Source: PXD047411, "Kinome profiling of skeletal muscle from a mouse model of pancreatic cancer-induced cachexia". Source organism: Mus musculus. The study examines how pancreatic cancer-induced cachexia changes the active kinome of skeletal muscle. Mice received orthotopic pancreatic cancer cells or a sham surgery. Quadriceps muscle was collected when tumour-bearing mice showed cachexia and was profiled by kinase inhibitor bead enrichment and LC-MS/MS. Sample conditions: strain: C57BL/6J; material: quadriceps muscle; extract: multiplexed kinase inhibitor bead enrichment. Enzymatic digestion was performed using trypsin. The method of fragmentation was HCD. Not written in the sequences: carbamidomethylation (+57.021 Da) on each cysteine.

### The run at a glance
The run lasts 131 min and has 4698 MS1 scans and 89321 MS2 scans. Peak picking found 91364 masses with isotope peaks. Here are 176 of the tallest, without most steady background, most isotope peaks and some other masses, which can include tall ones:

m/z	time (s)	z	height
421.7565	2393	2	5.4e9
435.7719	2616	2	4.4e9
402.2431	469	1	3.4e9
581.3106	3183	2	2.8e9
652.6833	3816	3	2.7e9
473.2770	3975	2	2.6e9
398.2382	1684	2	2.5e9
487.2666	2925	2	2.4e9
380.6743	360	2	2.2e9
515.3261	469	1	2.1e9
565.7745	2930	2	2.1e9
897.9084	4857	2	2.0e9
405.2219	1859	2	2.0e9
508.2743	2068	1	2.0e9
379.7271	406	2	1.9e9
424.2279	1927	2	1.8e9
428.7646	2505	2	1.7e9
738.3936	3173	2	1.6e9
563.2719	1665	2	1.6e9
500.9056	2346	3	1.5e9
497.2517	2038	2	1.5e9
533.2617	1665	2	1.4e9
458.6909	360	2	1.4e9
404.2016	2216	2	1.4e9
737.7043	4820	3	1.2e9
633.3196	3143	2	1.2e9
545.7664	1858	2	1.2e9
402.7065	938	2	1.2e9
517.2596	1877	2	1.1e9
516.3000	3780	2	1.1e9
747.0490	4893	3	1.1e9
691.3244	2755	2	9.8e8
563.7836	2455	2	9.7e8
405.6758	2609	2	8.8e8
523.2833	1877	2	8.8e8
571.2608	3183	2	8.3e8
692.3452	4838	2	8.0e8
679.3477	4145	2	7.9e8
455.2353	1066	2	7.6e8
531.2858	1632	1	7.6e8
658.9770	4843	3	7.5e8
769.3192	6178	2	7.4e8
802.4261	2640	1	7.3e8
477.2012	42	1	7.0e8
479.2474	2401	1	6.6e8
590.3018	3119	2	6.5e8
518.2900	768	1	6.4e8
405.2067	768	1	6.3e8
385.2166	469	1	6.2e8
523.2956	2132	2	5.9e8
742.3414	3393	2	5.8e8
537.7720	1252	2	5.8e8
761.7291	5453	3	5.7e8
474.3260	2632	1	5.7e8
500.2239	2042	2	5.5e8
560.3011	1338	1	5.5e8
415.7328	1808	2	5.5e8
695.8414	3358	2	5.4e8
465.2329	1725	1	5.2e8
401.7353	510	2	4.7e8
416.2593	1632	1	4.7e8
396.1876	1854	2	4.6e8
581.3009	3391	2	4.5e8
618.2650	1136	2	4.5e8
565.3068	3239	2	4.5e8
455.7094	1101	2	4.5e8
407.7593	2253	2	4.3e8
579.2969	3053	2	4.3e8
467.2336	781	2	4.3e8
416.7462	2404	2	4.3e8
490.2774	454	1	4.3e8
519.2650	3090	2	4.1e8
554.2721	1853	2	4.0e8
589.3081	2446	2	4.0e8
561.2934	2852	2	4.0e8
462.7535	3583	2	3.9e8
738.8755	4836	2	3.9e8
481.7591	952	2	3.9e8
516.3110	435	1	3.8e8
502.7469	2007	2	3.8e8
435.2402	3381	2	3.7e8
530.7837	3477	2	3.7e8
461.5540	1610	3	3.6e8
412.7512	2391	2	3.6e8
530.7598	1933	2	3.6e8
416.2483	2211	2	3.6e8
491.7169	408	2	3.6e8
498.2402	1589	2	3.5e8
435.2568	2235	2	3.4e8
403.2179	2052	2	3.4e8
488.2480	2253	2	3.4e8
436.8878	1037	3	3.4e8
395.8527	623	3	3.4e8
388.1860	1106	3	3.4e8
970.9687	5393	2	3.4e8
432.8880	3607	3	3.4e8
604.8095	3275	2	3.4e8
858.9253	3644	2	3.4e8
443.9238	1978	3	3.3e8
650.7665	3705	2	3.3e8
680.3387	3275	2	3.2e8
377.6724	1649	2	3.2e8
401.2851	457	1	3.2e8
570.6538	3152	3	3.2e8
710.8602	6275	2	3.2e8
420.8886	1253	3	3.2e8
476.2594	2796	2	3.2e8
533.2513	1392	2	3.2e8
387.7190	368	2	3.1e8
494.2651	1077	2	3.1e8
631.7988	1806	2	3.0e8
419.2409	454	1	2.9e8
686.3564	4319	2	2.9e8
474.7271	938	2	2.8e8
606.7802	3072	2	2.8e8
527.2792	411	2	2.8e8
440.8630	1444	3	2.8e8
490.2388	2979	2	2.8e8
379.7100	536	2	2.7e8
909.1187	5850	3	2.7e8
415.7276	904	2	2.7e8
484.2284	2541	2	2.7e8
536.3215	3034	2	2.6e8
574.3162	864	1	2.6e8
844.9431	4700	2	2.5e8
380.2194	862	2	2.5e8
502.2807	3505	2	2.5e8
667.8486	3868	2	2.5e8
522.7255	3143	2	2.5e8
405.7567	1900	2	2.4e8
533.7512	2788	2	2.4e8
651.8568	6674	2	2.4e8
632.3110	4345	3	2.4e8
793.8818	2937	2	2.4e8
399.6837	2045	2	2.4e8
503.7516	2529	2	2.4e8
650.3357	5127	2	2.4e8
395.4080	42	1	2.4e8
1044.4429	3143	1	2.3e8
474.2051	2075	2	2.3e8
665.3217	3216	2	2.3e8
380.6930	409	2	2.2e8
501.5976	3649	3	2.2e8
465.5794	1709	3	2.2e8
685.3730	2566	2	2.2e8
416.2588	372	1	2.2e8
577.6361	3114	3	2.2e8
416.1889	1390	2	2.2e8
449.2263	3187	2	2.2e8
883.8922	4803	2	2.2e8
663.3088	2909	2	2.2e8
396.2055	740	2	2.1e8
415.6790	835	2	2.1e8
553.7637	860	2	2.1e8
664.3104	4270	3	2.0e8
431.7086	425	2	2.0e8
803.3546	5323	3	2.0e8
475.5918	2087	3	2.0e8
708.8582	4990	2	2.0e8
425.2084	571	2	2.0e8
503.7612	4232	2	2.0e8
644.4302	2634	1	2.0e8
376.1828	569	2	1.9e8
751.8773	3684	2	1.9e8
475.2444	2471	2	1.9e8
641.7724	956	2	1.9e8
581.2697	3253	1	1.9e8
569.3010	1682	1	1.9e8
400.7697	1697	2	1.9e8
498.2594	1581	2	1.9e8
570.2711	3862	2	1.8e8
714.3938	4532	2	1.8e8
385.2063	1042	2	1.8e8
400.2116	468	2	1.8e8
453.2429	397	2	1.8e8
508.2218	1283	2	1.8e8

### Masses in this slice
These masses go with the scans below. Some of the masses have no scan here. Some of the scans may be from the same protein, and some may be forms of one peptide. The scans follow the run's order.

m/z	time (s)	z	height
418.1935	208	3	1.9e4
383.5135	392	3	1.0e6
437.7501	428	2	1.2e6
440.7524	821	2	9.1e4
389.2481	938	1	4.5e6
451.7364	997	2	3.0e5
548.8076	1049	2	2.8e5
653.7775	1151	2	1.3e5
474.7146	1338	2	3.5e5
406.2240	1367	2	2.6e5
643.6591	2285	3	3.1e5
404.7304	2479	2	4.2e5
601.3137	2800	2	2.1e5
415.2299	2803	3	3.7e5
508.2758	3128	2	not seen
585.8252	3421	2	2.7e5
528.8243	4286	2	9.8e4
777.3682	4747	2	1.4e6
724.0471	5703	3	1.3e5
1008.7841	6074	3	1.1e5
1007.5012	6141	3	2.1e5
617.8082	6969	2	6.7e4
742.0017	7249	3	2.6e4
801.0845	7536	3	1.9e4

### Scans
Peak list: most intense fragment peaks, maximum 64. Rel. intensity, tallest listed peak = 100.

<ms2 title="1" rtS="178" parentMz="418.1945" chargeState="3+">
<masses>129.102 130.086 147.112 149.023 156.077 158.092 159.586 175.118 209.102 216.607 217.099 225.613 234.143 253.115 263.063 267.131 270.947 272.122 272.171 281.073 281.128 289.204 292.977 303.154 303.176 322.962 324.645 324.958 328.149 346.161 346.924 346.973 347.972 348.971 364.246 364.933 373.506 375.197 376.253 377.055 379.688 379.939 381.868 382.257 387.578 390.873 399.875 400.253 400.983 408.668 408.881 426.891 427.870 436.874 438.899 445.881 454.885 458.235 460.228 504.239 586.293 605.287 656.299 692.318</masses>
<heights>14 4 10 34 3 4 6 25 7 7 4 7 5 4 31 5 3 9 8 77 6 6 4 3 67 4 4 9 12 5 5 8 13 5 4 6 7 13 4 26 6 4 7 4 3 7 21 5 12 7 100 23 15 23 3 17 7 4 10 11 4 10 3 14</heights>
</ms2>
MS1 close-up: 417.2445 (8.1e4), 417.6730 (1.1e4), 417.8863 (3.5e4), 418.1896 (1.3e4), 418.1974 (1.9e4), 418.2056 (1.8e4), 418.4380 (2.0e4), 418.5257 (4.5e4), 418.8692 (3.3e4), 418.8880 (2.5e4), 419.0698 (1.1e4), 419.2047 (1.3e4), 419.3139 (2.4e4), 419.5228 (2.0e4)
Sequence: HAHSQSTEAER - very high, 99%
Ion assignments:
y1-NH3	158.092
y1	175.118
b2	209.102
b4^2	217.099
b5-H2O^2	272.122
b5^2	281.128
b6^2	324.645
b3-H2O	328.149
b3	346.161
y3	375.197
y4	504.239
y5	605.287
y6	692.318

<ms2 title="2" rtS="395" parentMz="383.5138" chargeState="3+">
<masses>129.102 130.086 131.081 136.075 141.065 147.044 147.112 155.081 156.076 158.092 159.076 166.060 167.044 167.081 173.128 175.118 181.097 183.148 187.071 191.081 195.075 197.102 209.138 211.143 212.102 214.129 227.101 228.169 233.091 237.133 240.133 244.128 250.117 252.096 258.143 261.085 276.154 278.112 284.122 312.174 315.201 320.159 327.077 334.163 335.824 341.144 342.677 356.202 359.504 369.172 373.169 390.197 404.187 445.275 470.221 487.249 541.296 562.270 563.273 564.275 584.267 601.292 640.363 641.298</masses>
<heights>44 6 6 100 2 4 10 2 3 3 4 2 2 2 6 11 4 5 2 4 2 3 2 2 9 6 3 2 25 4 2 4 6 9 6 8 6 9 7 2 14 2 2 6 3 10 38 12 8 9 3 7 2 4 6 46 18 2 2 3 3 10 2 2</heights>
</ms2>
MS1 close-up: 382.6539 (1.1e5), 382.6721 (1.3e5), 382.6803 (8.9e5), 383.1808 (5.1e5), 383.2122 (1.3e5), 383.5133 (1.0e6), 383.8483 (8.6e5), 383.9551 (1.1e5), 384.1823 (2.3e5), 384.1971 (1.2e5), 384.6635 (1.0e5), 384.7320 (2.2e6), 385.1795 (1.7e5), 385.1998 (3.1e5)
Sequence: no peptide assigned

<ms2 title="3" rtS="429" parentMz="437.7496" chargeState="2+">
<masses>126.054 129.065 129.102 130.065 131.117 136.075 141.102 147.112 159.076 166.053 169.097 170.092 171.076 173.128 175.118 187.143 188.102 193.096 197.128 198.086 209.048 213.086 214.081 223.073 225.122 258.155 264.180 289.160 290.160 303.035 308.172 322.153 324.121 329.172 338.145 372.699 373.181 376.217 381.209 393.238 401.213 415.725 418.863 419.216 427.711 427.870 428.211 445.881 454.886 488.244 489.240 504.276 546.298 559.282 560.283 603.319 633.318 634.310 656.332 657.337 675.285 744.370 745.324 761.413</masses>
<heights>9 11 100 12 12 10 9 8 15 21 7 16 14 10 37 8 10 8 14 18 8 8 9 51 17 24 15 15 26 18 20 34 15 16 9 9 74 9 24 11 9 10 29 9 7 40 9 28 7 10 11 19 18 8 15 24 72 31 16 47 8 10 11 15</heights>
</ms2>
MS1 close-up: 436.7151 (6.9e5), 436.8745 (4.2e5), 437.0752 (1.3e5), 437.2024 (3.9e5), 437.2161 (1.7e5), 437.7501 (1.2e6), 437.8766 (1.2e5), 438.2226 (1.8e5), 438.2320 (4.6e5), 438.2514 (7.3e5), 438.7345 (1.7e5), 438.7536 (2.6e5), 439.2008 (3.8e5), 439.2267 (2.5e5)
Sequence: KLEDTIR - low, 60% or IKEVTER - very low, 20%
The fragments do not clearly separate these candidates.
Ion assignments under the best match:
y1	175.118
y4	504.276
y5	633.318
Probable co-eluting peptide: QSPASPER [z=2] - y3 401.213, y4 488.244, y5 559.282, y6 656.332

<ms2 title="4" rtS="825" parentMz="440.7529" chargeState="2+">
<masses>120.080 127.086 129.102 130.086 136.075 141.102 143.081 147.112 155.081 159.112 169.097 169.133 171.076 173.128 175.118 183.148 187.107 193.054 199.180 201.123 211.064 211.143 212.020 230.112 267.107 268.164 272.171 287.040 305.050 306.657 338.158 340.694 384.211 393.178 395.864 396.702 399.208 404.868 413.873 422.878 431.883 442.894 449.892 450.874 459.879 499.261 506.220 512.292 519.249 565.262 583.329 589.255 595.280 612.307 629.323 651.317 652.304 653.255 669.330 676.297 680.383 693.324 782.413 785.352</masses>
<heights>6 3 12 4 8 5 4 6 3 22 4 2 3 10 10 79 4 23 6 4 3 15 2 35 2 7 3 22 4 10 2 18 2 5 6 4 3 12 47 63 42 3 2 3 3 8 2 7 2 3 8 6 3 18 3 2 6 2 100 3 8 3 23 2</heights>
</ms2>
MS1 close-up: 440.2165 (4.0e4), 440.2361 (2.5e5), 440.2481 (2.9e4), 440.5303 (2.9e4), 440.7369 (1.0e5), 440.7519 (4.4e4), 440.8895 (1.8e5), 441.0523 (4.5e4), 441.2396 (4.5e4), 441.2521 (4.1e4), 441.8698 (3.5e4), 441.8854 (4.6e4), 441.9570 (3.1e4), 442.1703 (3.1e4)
Sequence: LSPALSHR - high, 90%
Ion assignments:
a2	173.128
y1	175.118
b2	201.123
y6^2	340.694
y7^2	384.211
y3	399.208
y4	512.292
y5	583.329
y6	680.383

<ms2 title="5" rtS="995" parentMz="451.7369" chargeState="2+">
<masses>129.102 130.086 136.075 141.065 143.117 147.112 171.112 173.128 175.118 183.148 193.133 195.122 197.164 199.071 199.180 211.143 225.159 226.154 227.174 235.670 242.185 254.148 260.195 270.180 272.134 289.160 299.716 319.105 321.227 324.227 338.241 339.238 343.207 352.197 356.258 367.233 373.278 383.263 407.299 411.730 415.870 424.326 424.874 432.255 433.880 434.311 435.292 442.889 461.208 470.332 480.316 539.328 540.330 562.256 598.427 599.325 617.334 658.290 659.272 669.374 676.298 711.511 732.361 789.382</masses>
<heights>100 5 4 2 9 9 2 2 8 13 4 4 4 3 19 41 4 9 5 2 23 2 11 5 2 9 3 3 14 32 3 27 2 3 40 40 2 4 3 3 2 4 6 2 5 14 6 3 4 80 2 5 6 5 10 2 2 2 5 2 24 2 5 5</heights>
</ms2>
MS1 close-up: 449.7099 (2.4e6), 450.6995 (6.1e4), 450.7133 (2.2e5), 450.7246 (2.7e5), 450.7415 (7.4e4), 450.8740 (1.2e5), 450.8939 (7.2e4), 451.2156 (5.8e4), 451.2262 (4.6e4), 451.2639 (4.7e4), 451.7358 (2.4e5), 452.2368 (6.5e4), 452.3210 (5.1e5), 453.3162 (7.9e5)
Sequence: LLNTGDNR - high, 90%
Ion assignments:
y1	175.118
a2	199.180
b2	227.174
y2-NH3	272.134
y2	289.160
y4	461.208
y5	562.256
y6-H2O	658.290
y6-NH3	659.272
y6	676.298
y7	789.382

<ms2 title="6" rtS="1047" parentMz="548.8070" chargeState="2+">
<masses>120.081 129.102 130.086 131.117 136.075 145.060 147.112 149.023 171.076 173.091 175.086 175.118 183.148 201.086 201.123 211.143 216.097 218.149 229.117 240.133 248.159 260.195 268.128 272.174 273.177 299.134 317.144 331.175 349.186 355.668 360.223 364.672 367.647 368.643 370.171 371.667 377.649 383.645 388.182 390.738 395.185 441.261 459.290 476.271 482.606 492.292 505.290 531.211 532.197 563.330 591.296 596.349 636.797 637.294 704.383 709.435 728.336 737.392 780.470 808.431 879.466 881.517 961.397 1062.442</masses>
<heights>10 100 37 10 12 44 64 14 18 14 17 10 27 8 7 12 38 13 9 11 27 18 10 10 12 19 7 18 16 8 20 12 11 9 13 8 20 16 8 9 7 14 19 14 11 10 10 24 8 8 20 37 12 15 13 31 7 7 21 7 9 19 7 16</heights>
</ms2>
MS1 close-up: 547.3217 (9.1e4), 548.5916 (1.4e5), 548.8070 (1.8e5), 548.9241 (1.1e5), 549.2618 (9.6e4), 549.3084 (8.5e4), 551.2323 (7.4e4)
Sequence: SGATALHVAAAK - very high, 99%
Ion assignments:
y1-H2O	129.102
y1-NH3	130.086
b2	145.060
y1	147.112
internal-AT	173.091
y2-NH3	201.123
b3	216.097
y2	218.149
b4-H2O	299.134
b4	317.144
y4	360.223
b5-H2O	370.171
b5	388.182
y8^2	390.738
y9^2	441.261
y5	459.290
y11^2	505.290
y6	596.349
y7	709.435
b8	737.392
y8	780.470
b9	808.431
b10	879.466
y9	881.517

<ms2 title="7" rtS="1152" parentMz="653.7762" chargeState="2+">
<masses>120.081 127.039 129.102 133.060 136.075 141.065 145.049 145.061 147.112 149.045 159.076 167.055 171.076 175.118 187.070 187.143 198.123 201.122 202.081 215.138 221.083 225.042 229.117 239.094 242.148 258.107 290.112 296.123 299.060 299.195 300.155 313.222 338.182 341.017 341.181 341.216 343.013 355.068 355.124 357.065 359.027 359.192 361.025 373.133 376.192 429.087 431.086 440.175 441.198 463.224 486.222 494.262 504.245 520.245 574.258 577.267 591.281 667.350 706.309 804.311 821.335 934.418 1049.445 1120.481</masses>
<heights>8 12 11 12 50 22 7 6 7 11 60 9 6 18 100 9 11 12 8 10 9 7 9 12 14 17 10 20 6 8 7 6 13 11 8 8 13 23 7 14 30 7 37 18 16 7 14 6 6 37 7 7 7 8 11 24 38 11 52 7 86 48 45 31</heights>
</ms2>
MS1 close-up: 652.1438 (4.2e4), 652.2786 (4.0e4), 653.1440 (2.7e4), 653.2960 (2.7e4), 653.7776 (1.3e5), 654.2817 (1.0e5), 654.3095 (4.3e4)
Sequence: GEADLDDQSSNR - very high, 99%
Ion assignments:
a2	159.076
y1	175.118
b2	187.070
internal-DL-CO	201.122
internal-SN	202.081
internal-DL	229.117
b3	258.107
internal-ADL	300.155
b4-H2O	355.124
b4	373.133
y3	376.192
y4	463.224
b5	486.222
y5-NH3	574.258
y5	591.281
y6	706.309
y7-NH3	804.311
y7	821.335
y8	934.418
y9	1049.445
y10	1120.481

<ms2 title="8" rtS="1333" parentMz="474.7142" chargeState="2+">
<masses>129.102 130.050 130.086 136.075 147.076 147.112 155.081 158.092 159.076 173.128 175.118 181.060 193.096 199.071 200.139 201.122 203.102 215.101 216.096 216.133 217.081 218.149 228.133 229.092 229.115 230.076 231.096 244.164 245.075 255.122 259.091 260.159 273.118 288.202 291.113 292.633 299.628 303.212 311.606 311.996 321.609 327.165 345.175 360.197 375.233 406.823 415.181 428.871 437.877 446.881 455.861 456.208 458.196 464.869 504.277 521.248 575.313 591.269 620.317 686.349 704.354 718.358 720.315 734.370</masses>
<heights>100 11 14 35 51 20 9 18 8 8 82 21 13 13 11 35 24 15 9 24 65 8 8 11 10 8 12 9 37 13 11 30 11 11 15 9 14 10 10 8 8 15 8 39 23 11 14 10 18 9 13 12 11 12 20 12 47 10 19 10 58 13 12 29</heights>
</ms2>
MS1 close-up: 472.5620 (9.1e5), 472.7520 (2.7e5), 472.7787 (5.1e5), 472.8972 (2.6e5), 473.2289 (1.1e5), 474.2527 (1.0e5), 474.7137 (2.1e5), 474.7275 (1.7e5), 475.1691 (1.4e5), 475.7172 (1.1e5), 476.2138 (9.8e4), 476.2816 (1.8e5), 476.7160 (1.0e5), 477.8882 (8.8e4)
Sequence: DEEAESLR - very high, 99%
Ion assignments:
y1-NH3	158.092
y1	175.118
a2	217.081
b2	245.075
y2	288.202
y3	375.233
y4	504.277
y5	575.313
y6-H2O	686.349
y6	704.354

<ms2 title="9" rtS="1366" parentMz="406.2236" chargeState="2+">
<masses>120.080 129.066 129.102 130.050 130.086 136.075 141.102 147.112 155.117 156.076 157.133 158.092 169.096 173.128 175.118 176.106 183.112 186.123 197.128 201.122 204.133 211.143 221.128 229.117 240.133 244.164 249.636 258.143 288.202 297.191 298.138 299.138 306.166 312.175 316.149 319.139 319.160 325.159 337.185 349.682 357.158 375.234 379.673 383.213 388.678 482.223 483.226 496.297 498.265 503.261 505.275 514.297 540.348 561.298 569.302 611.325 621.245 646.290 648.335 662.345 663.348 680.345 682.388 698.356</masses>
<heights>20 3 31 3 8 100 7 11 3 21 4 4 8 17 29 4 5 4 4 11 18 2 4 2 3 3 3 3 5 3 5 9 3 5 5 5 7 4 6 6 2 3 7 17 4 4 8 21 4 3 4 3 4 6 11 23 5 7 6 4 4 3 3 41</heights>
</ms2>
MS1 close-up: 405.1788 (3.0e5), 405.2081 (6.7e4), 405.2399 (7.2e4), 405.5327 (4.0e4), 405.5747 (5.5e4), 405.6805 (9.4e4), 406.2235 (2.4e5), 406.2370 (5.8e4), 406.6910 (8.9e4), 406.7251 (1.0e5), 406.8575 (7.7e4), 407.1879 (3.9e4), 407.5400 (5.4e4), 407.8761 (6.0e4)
Sequence: LSDIAHR - very high, 99%
Ion assignments:
y1-NH3	158.092
a2	173.128
y1	175.118
b2-H2O	183.112
b2	201.122
b3-H2O	298.138
y5^2	306.166
y2	312.175
b3	316.149
y6^2	349.682
y3	383.213
y4	496.297
y5	611.325
y6-H2O	680.345
y6	698.356

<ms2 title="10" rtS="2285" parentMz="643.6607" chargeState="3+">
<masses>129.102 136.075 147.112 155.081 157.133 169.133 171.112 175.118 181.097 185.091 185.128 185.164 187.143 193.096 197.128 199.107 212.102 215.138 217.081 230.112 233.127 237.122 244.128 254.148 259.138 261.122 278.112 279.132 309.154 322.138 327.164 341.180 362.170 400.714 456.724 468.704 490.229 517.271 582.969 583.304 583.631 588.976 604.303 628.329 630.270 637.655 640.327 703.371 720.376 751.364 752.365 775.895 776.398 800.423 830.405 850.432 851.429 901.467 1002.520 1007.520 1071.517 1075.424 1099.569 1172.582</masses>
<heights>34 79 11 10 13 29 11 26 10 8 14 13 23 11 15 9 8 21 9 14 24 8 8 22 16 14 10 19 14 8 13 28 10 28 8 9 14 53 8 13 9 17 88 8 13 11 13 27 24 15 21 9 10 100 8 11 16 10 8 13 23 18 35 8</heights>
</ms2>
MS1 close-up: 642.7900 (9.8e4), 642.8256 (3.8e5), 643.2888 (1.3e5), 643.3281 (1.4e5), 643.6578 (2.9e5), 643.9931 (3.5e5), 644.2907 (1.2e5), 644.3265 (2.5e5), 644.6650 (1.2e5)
Sequence: YPTQPDKPTTPVSPSASR - very high, 99%
Ion assignments:
Imm-Y	136.075
internal-PV-CO	169.133
internal-PT-CO	171.112
y1	175.118
internal-PT-H2O	181.097
internal-SP	185.091
internal-PV	197.128
internal-PT	199.107
internal-TQ-H2O	212.102
internal-TQ	230.112
a2	233.127
internal-DK	244.128
y5^2	259.138
b2	261.122
internal-PTQ-H2O	309.154
internal-PTQ	327.164
internal-PDK	341.180
b3	362.170
y8^2	400.714
b4	490.229
y5	517.271
internal-PTTPVS	583.304
y6	604.303
parent-H2O^3	637.655
internal-PDKPTT	640.327
y7	703.371
y14^2	720.376
y15-NH3^2	775.895
y15-NH3^2 13C	776.398
y8	800.423
b7	830.405
y9	901.467
y10	1002.520
y11	1099.569

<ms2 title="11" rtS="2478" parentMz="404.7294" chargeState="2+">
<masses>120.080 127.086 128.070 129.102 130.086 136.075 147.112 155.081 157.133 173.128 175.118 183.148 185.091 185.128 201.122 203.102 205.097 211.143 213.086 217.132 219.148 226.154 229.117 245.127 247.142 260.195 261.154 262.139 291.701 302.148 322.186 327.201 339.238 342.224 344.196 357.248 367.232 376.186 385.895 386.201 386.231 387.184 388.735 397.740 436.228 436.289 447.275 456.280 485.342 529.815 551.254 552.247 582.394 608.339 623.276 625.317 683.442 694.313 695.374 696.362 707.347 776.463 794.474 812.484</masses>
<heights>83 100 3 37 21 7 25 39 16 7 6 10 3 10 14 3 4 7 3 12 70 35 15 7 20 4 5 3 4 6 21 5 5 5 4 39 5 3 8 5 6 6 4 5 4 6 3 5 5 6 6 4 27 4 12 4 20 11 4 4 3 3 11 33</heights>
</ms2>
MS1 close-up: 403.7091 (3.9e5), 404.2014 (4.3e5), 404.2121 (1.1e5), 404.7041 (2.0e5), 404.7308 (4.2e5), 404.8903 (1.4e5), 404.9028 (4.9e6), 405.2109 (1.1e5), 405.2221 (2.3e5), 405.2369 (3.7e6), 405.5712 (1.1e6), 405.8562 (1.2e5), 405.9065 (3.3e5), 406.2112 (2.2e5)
Sequence: LSSLFNK - high, 95%
Ion assignments:
Imm-F	120.080
y1-H2O	129.102
y1-NH3	130.086
y1	147.112
a2	173.128
b2	201.122
y2	261.154
y5	608.339
y6	695.374
Probable co-eluting peptide: GPFVETPKPIK [z=3] - b2 155.081, y2 260.195, b3 302.148, y3 357.248, y4 485.342, y5 582.394, y6 683.442, y7 812.484

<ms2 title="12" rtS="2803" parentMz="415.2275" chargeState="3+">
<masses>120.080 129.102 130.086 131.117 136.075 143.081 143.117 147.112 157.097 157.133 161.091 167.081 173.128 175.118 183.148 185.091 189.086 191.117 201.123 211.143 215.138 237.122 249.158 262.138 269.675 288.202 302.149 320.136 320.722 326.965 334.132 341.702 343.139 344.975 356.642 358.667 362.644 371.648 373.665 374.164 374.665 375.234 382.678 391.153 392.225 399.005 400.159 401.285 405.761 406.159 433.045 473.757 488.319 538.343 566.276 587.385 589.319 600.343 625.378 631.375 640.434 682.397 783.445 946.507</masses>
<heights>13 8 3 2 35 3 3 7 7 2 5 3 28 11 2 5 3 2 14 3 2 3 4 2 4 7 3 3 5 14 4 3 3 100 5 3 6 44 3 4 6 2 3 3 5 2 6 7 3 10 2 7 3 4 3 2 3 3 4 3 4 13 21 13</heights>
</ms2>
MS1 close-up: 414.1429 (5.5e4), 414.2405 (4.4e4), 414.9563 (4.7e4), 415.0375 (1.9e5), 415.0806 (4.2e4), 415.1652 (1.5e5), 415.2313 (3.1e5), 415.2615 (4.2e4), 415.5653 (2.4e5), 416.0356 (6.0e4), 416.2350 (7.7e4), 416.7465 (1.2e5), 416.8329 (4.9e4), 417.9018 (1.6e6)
Sequence: PSLYTGSHLLR - very high, 99%
Ion assignments:
Imm-Y	136.075
a2	157.097
b2-H2O	167.081
y1	175.118
b2	185.091
y4^2	269.675
y2	288.202
y6^2	341.702
y7^2	392.225
y3	401.285
y8^2	473.757
y4	538.343
y5	625.378
y6	682.397
y7	783.445
y8	946.507

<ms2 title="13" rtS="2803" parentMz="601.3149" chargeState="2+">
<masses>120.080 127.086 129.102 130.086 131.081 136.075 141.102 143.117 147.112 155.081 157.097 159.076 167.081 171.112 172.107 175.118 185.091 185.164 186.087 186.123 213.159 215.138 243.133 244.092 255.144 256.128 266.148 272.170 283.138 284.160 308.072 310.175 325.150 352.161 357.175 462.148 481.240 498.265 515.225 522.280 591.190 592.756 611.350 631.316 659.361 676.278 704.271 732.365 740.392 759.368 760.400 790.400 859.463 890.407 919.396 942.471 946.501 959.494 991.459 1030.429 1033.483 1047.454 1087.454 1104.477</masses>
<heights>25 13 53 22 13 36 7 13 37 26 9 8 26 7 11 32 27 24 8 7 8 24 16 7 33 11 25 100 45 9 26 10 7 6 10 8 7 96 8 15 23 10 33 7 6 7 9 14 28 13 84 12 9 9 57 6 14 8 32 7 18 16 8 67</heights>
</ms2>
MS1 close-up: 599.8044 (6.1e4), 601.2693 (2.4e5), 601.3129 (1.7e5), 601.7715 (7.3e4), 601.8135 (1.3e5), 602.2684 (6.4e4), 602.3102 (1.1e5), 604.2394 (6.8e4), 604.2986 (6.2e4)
Sequence: SAPSVPSQGLMK - high, 90%
Ion assignments:
y1-H2O	129.102
y1-NH3	130.086
a2	131.081
y1	147.112
b2	159.076
b3	256.128
b4-H2O	325.150
y10^2	522.280
y7	760.400
y8	859.463
y9	946.501

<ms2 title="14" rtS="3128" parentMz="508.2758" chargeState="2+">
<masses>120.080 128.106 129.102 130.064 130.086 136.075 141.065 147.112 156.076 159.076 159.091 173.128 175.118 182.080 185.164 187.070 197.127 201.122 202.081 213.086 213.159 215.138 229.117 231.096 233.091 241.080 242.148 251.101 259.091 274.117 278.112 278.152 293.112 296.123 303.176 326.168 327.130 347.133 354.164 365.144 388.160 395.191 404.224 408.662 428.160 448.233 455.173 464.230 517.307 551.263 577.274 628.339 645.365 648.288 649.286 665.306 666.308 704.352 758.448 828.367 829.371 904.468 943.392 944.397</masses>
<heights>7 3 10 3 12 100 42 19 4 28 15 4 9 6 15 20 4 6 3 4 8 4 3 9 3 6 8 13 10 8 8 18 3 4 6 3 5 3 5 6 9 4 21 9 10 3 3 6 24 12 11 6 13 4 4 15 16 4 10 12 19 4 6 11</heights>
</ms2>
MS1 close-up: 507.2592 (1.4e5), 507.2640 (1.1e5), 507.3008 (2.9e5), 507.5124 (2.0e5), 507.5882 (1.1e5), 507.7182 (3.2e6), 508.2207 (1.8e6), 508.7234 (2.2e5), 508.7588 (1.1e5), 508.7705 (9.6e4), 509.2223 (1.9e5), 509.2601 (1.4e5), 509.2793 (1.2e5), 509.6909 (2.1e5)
Sequence: QELQITAGR - high, 90%
Ion assignments:
y1	175.118
b2-NH3	241.080
y3	303.176
b3-NH3	354.164
y4	404.224
y5	517.307
y6-NH3	628.339
y6	645.365
y7	758.448

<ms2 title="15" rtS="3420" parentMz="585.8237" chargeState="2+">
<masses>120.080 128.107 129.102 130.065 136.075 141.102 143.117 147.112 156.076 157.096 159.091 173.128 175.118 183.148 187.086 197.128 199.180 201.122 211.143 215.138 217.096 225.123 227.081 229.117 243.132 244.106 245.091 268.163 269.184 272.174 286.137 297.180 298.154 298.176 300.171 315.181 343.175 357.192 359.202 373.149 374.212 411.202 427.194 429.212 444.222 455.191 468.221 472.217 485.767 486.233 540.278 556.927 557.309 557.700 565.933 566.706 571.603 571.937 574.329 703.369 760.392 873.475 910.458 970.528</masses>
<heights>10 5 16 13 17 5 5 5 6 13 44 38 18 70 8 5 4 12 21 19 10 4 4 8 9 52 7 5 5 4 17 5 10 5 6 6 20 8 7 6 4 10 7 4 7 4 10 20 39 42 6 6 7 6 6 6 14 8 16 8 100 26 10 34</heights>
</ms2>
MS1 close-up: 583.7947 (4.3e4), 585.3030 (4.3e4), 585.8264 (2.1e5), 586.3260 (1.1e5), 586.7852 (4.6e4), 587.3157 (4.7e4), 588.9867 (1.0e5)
Sequence: SLPIGESLAQR - very high, 99%
Ion assignments:
a2	173.128
y1	175.118
b2	201.122
internal-PIG	268.163
b3	298.176
y3	374.212
y9^2	485.767
y5	574.329
y6	703.369
y7	760.392
y8	873.475
y9	970.528

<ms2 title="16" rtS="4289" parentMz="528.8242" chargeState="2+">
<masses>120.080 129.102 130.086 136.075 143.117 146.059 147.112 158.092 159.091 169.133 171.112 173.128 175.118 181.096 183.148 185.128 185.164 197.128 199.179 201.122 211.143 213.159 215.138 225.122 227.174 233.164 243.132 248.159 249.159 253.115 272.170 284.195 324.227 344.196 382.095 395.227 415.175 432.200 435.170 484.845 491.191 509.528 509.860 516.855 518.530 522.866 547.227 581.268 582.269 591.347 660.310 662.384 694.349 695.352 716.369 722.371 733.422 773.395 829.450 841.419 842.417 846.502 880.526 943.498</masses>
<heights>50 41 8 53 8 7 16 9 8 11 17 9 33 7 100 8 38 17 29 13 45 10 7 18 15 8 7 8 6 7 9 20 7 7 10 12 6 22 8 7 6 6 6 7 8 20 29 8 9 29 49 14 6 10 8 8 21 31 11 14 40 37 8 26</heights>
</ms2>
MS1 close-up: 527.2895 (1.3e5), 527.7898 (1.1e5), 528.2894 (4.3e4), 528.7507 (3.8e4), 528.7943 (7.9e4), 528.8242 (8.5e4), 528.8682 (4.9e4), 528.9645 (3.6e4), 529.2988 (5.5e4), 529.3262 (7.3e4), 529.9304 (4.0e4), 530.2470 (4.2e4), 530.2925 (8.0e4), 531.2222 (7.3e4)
Sequence: PIIAAPVFTK - very high, 99%
Ion assignments:
Imm-F	120.080
y1-H2O	129.102
y1-NH3	130.086
y1	147.112
a2	183.148
b2	211.143
y2	248.159
b3	324.227
internal-PVF	344.196
y3	395.227
y5	591.347
y6	662.384
y7	733.422
y8	846.502

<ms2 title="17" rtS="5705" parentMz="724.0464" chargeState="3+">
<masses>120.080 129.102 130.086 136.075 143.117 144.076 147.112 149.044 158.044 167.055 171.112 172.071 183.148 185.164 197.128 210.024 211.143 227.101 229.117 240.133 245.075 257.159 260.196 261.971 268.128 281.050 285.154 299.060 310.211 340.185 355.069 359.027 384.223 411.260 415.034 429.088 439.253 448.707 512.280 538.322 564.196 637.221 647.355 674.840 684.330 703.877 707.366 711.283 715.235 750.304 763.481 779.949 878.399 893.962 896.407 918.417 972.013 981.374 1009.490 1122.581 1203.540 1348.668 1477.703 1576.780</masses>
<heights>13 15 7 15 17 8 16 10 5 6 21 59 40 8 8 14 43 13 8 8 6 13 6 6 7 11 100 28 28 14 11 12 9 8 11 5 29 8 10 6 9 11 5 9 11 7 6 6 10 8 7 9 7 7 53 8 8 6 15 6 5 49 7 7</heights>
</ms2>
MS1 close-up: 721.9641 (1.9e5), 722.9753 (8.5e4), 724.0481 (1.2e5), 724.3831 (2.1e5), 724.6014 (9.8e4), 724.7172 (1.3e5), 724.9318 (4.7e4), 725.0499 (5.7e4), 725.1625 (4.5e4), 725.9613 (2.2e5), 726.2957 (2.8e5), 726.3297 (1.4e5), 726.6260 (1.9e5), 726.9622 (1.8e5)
Sequence: NGIVPIVEPEILPDGDHDLK - very high, 99%
Ion assignments:
y1-H2O	129.102
y1-NH3	130.086
internal-GI-CO	143.117
a2	144.076
y1	147.112
internal-GI	171.112
b2	172.071
internal-PI-CO	183.148
internal-VP	197.128
internal-PI	211.143
internal-EP	227.101
internal-VE	229.117
a3	257.159
y2	260.196
b3-NH3	268.128
b3	285.154
internal-IVP	310.211
internal-PEI	340.185
b4	384.223
internal-PIVE	439.253
y8^2	448.707
y4	512.280
internal-PDGDHD	637.221
y12^2	674.840
y6	684.330
y8-H2O	878.399
y16^2	893.962
y8	896.407
y9	1009.490
y10	1122.581
y12	1348.668
y13	1477.703
y14	1576.780

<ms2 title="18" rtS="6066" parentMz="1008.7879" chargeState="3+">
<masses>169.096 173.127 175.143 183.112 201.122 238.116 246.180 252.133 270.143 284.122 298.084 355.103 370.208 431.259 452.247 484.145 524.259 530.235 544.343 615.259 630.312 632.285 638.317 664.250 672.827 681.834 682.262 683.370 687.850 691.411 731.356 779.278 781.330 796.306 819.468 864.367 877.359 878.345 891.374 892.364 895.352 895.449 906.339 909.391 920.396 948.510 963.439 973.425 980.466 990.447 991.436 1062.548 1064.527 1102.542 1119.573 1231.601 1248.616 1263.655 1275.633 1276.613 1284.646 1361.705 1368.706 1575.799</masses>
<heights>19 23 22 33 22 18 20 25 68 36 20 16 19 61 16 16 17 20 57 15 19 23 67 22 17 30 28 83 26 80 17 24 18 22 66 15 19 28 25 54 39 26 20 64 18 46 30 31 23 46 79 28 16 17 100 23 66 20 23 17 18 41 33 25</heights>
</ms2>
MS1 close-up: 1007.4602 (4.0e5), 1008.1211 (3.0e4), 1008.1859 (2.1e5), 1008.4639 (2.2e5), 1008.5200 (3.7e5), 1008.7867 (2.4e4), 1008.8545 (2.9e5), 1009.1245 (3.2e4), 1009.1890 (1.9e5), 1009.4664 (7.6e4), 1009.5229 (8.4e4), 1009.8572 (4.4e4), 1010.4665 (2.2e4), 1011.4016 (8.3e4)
Sequence: unassigned

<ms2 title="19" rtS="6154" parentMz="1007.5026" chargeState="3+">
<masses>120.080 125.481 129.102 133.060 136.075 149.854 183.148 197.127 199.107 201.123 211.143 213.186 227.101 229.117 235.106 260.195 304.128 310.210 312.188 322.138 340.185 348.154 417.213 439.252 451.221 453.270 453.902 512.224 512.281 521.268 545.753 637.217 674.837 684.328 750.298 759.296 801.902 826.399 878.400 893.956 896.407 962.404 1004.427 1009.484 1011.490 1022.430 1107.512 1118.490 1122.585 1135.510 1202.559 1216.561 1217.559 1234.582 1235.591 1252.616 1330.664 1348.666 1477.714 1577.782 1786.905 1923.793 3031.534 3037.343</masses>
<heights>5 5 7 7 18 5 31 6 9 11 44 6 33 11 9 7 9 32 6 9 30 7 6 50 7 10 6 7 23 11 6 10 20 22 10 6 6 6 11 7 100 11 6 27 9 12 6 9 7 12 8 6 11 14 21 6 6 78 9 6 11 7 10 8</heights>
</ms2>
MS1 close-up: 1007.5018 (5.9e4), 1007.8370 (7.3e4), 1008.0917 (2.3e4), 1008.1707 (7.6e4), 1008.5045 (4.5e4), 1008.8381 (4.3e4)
Relative to scan 17, the neutral mass is about 850.37 Da heavier. The peaks in common include scan 17's y4, y6, y8, y9, y12, y12^2, y13 and y16^2. Shifted by that mass: scan 17's b2 to 1022.430 (b9 here), b3 to 1135.510 (b10 here), b4 to 1234.582 (b11 here).
Sequence: YASICQQNGIVPIVEPEILPDGDHDLK - very high, 99%
Ion assignments:
y1-H2O	129.102
Imm-Y	136.075
internal-PI-CO	183.148
internal-VP	197.127
internal-EP-CO	199.107
internal-SI	201.123
internal-PI	211.143
internal-EP	227.101
internal-VE	229.117
b2	235.106
y2	260.195
b3-H2O	304.128
internal-IVP	310.210
b3	322.138
internal-PEI	340.185
b4-H2O	417.213
internal-PIVE	439.252
internal-PEIL	453.270
y4	512.281
internal-PDGDHD	637.217
y12^2	674.837
y6	684.328
y8-H2O	878.400
y16^2	893.956
y8	896.407
b9-H2O	1004.427
y9	1009.484
b9	1022.430
a10	1107.512
b10-NH3	1118.490
b10	1135.510
b11-H2O	1216.561
b11-NH3	1217.559
b11	1234.582
b11 13C	1235.591
y12-H2O	1330.664
y12	1348.666
y13	1477.714
y16	1786.905

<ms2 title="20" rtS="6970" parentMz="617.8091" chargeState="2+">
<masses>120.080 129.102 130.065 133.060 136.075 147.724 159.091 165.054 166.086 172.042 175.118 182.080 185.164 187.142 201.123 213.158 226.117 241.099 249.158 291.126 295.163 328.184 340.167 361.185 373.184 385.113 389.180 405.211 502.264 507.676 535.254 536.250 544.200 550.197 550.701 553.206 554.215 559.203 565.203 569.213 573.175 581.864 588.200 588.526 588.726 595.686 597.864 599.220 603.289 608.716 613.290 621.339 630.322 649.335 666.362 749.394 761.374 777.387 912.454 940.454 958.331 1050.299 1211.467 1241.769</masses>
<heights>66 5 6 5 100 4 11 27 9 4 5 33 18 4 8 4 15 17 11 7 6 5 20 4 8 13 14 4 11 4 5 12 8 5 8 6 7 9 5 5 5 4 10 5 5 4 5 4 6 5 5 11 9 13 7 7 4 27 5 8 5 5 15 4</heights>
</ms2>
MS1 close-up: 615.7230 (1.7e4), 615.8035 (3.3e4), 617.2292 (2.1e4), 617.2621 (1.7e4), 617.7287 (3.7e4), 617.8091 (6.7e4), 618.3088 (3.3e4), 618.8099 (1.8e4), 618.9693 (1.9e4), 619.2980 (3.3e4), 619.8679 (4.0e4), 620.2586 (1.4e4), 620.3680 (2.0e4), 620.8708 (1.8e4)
Sequence: FPQYLQYLY - very high, 99%
Ion assignments:
Imm-F	120.080
Imm-Y	136.075
y1	182.080
y2	295.163
b3	373.184
internal-PQY	389.180
internal-QYL	405.211
internal-PQYL	502.264
b4	536.250
a5	621.339
internal-PQYLQ	630.322
b5	649.335
a6	749.394
b6	777.387
a7	912.454
b7	940.454

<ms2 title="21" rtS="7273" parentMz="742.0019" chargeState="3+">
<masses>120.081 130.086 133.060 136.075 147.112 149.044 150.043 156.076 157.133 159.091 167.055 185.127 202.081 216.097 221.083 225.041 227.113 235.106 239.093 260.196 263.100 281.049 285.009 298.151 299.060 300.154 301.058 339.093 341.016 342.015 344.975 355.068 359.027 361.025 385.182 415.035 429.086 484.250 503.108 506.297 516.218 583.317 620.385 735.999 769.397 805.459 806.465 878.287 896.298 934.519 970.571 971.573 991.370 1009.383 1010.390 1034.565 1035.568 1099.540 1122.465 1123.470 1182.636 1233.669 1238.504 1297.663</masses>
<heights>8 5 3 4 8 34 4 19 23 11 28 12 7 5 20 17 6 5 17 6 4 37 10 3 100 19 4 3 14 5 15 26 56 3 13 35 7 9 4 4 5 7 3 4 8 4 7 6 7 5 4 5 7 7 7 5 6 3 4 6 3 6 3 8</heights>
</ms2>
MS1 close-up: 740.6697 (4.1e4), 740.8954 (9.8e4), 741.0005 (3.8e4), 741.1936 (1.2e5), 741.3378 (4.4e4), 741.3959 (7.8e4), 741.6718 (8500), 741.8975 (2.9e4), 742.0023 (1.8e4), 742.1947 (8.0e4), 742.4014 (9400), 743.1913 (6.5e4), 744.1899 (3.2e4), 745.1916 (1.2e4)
Sequence: unassigned

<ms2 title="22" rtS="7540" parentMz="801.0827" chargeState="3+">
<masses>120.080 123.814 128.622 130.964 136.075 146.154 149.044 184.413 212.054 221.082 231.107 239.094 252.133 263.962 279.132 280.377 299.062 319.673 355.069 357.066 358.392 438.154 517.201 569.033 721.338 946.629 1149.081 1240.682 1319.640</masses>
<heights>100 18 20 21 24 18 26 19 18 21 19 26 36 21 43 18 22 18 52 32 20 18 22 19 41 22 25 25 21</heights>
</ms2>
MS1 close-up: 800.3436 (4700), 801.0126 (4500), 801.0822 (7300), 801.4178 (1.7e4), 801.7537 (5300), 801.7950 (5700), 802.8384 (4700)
Sequence: no peptide assigned

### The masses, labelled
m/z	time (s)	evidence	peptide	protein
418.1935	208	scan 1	HAHSQSTEAER	Lamb2
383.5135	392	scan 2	unlabelled	-
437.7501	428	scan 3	KLEDTIR (uncertain)	-
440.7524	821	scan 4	LSPALSHR	Mypn
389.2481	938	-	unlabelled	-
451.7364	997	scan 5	LLNTGDNR	Ptcd3
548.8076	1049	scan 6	SGATALHVAAAK	Ppp1r12b
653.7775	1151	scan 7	GEADLDDQSSNR	Ppp1r12b
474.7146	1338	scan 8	DEEAESLR	Ppp1r12b
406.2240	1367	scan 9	LSDIAHR	Aldoa
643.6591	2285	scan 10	YPTQPDKPTTPVSPSASR	Ppp1r12b
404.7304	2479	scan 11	LSSLFNK	Ppp1r12b
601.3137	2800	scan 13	SAPSVPSQGLMK	Mypn
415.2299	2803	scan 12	PSLYTGSHLLR	Ppp1r12b
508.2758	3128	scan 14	QELQITAGR	-
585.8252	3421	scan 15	SLPIGESLAQR	Ptcd3
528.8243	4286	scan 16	PIIAAPVFTK	Mypn
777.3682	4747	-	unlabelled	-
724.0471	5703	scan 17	NGIVPIVEPEILPDGDHDLK	Aldoa (or a close relative)
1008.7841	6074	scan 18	unlabelled	-
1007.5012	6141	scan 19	YASICQQNGIVPIVEPEILPDGDHDLK	Aldoa (or a close relative)
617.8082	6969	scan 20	FPQYLQYLY	CSN1S2 of Bos taurus, a contaminant
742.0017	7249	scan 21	unlabelled	-
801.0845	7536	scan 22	unlabelled	-

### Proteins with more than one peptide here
- Scans 4, 13 and 16: 3 peptides of Myopalladin (Mypn, Q5DTJ9). These scans cover residues 427-436, 847-858 and 1041-1048 of its 1315 residues.
- Scans 5 and 15: 2 peptides of Small ribosomal subunit protein mS39 (Ptcd3, Q14C51). These scans cover residues 438-445 and 638-648 of its 685 residues.
- Scans 6, 7, 8, 10, 11 and 12: 6 peptides of Protein phosphatase 1 regulatory subunit 12B (Ppp1r12b, Q8BG95). These scans cover residues 216-227, 419-425, 624-631, 717-745 and 775-786 of its 976 residues.
- Scans 9, 17 and 19: 3 peptides of Fructose-bisphosphate aldolase A (Aldoa, P05064). These scans cover residues 16-22 and 174-200 of its 364 residues. 2 of the peptides could also come from a close relative.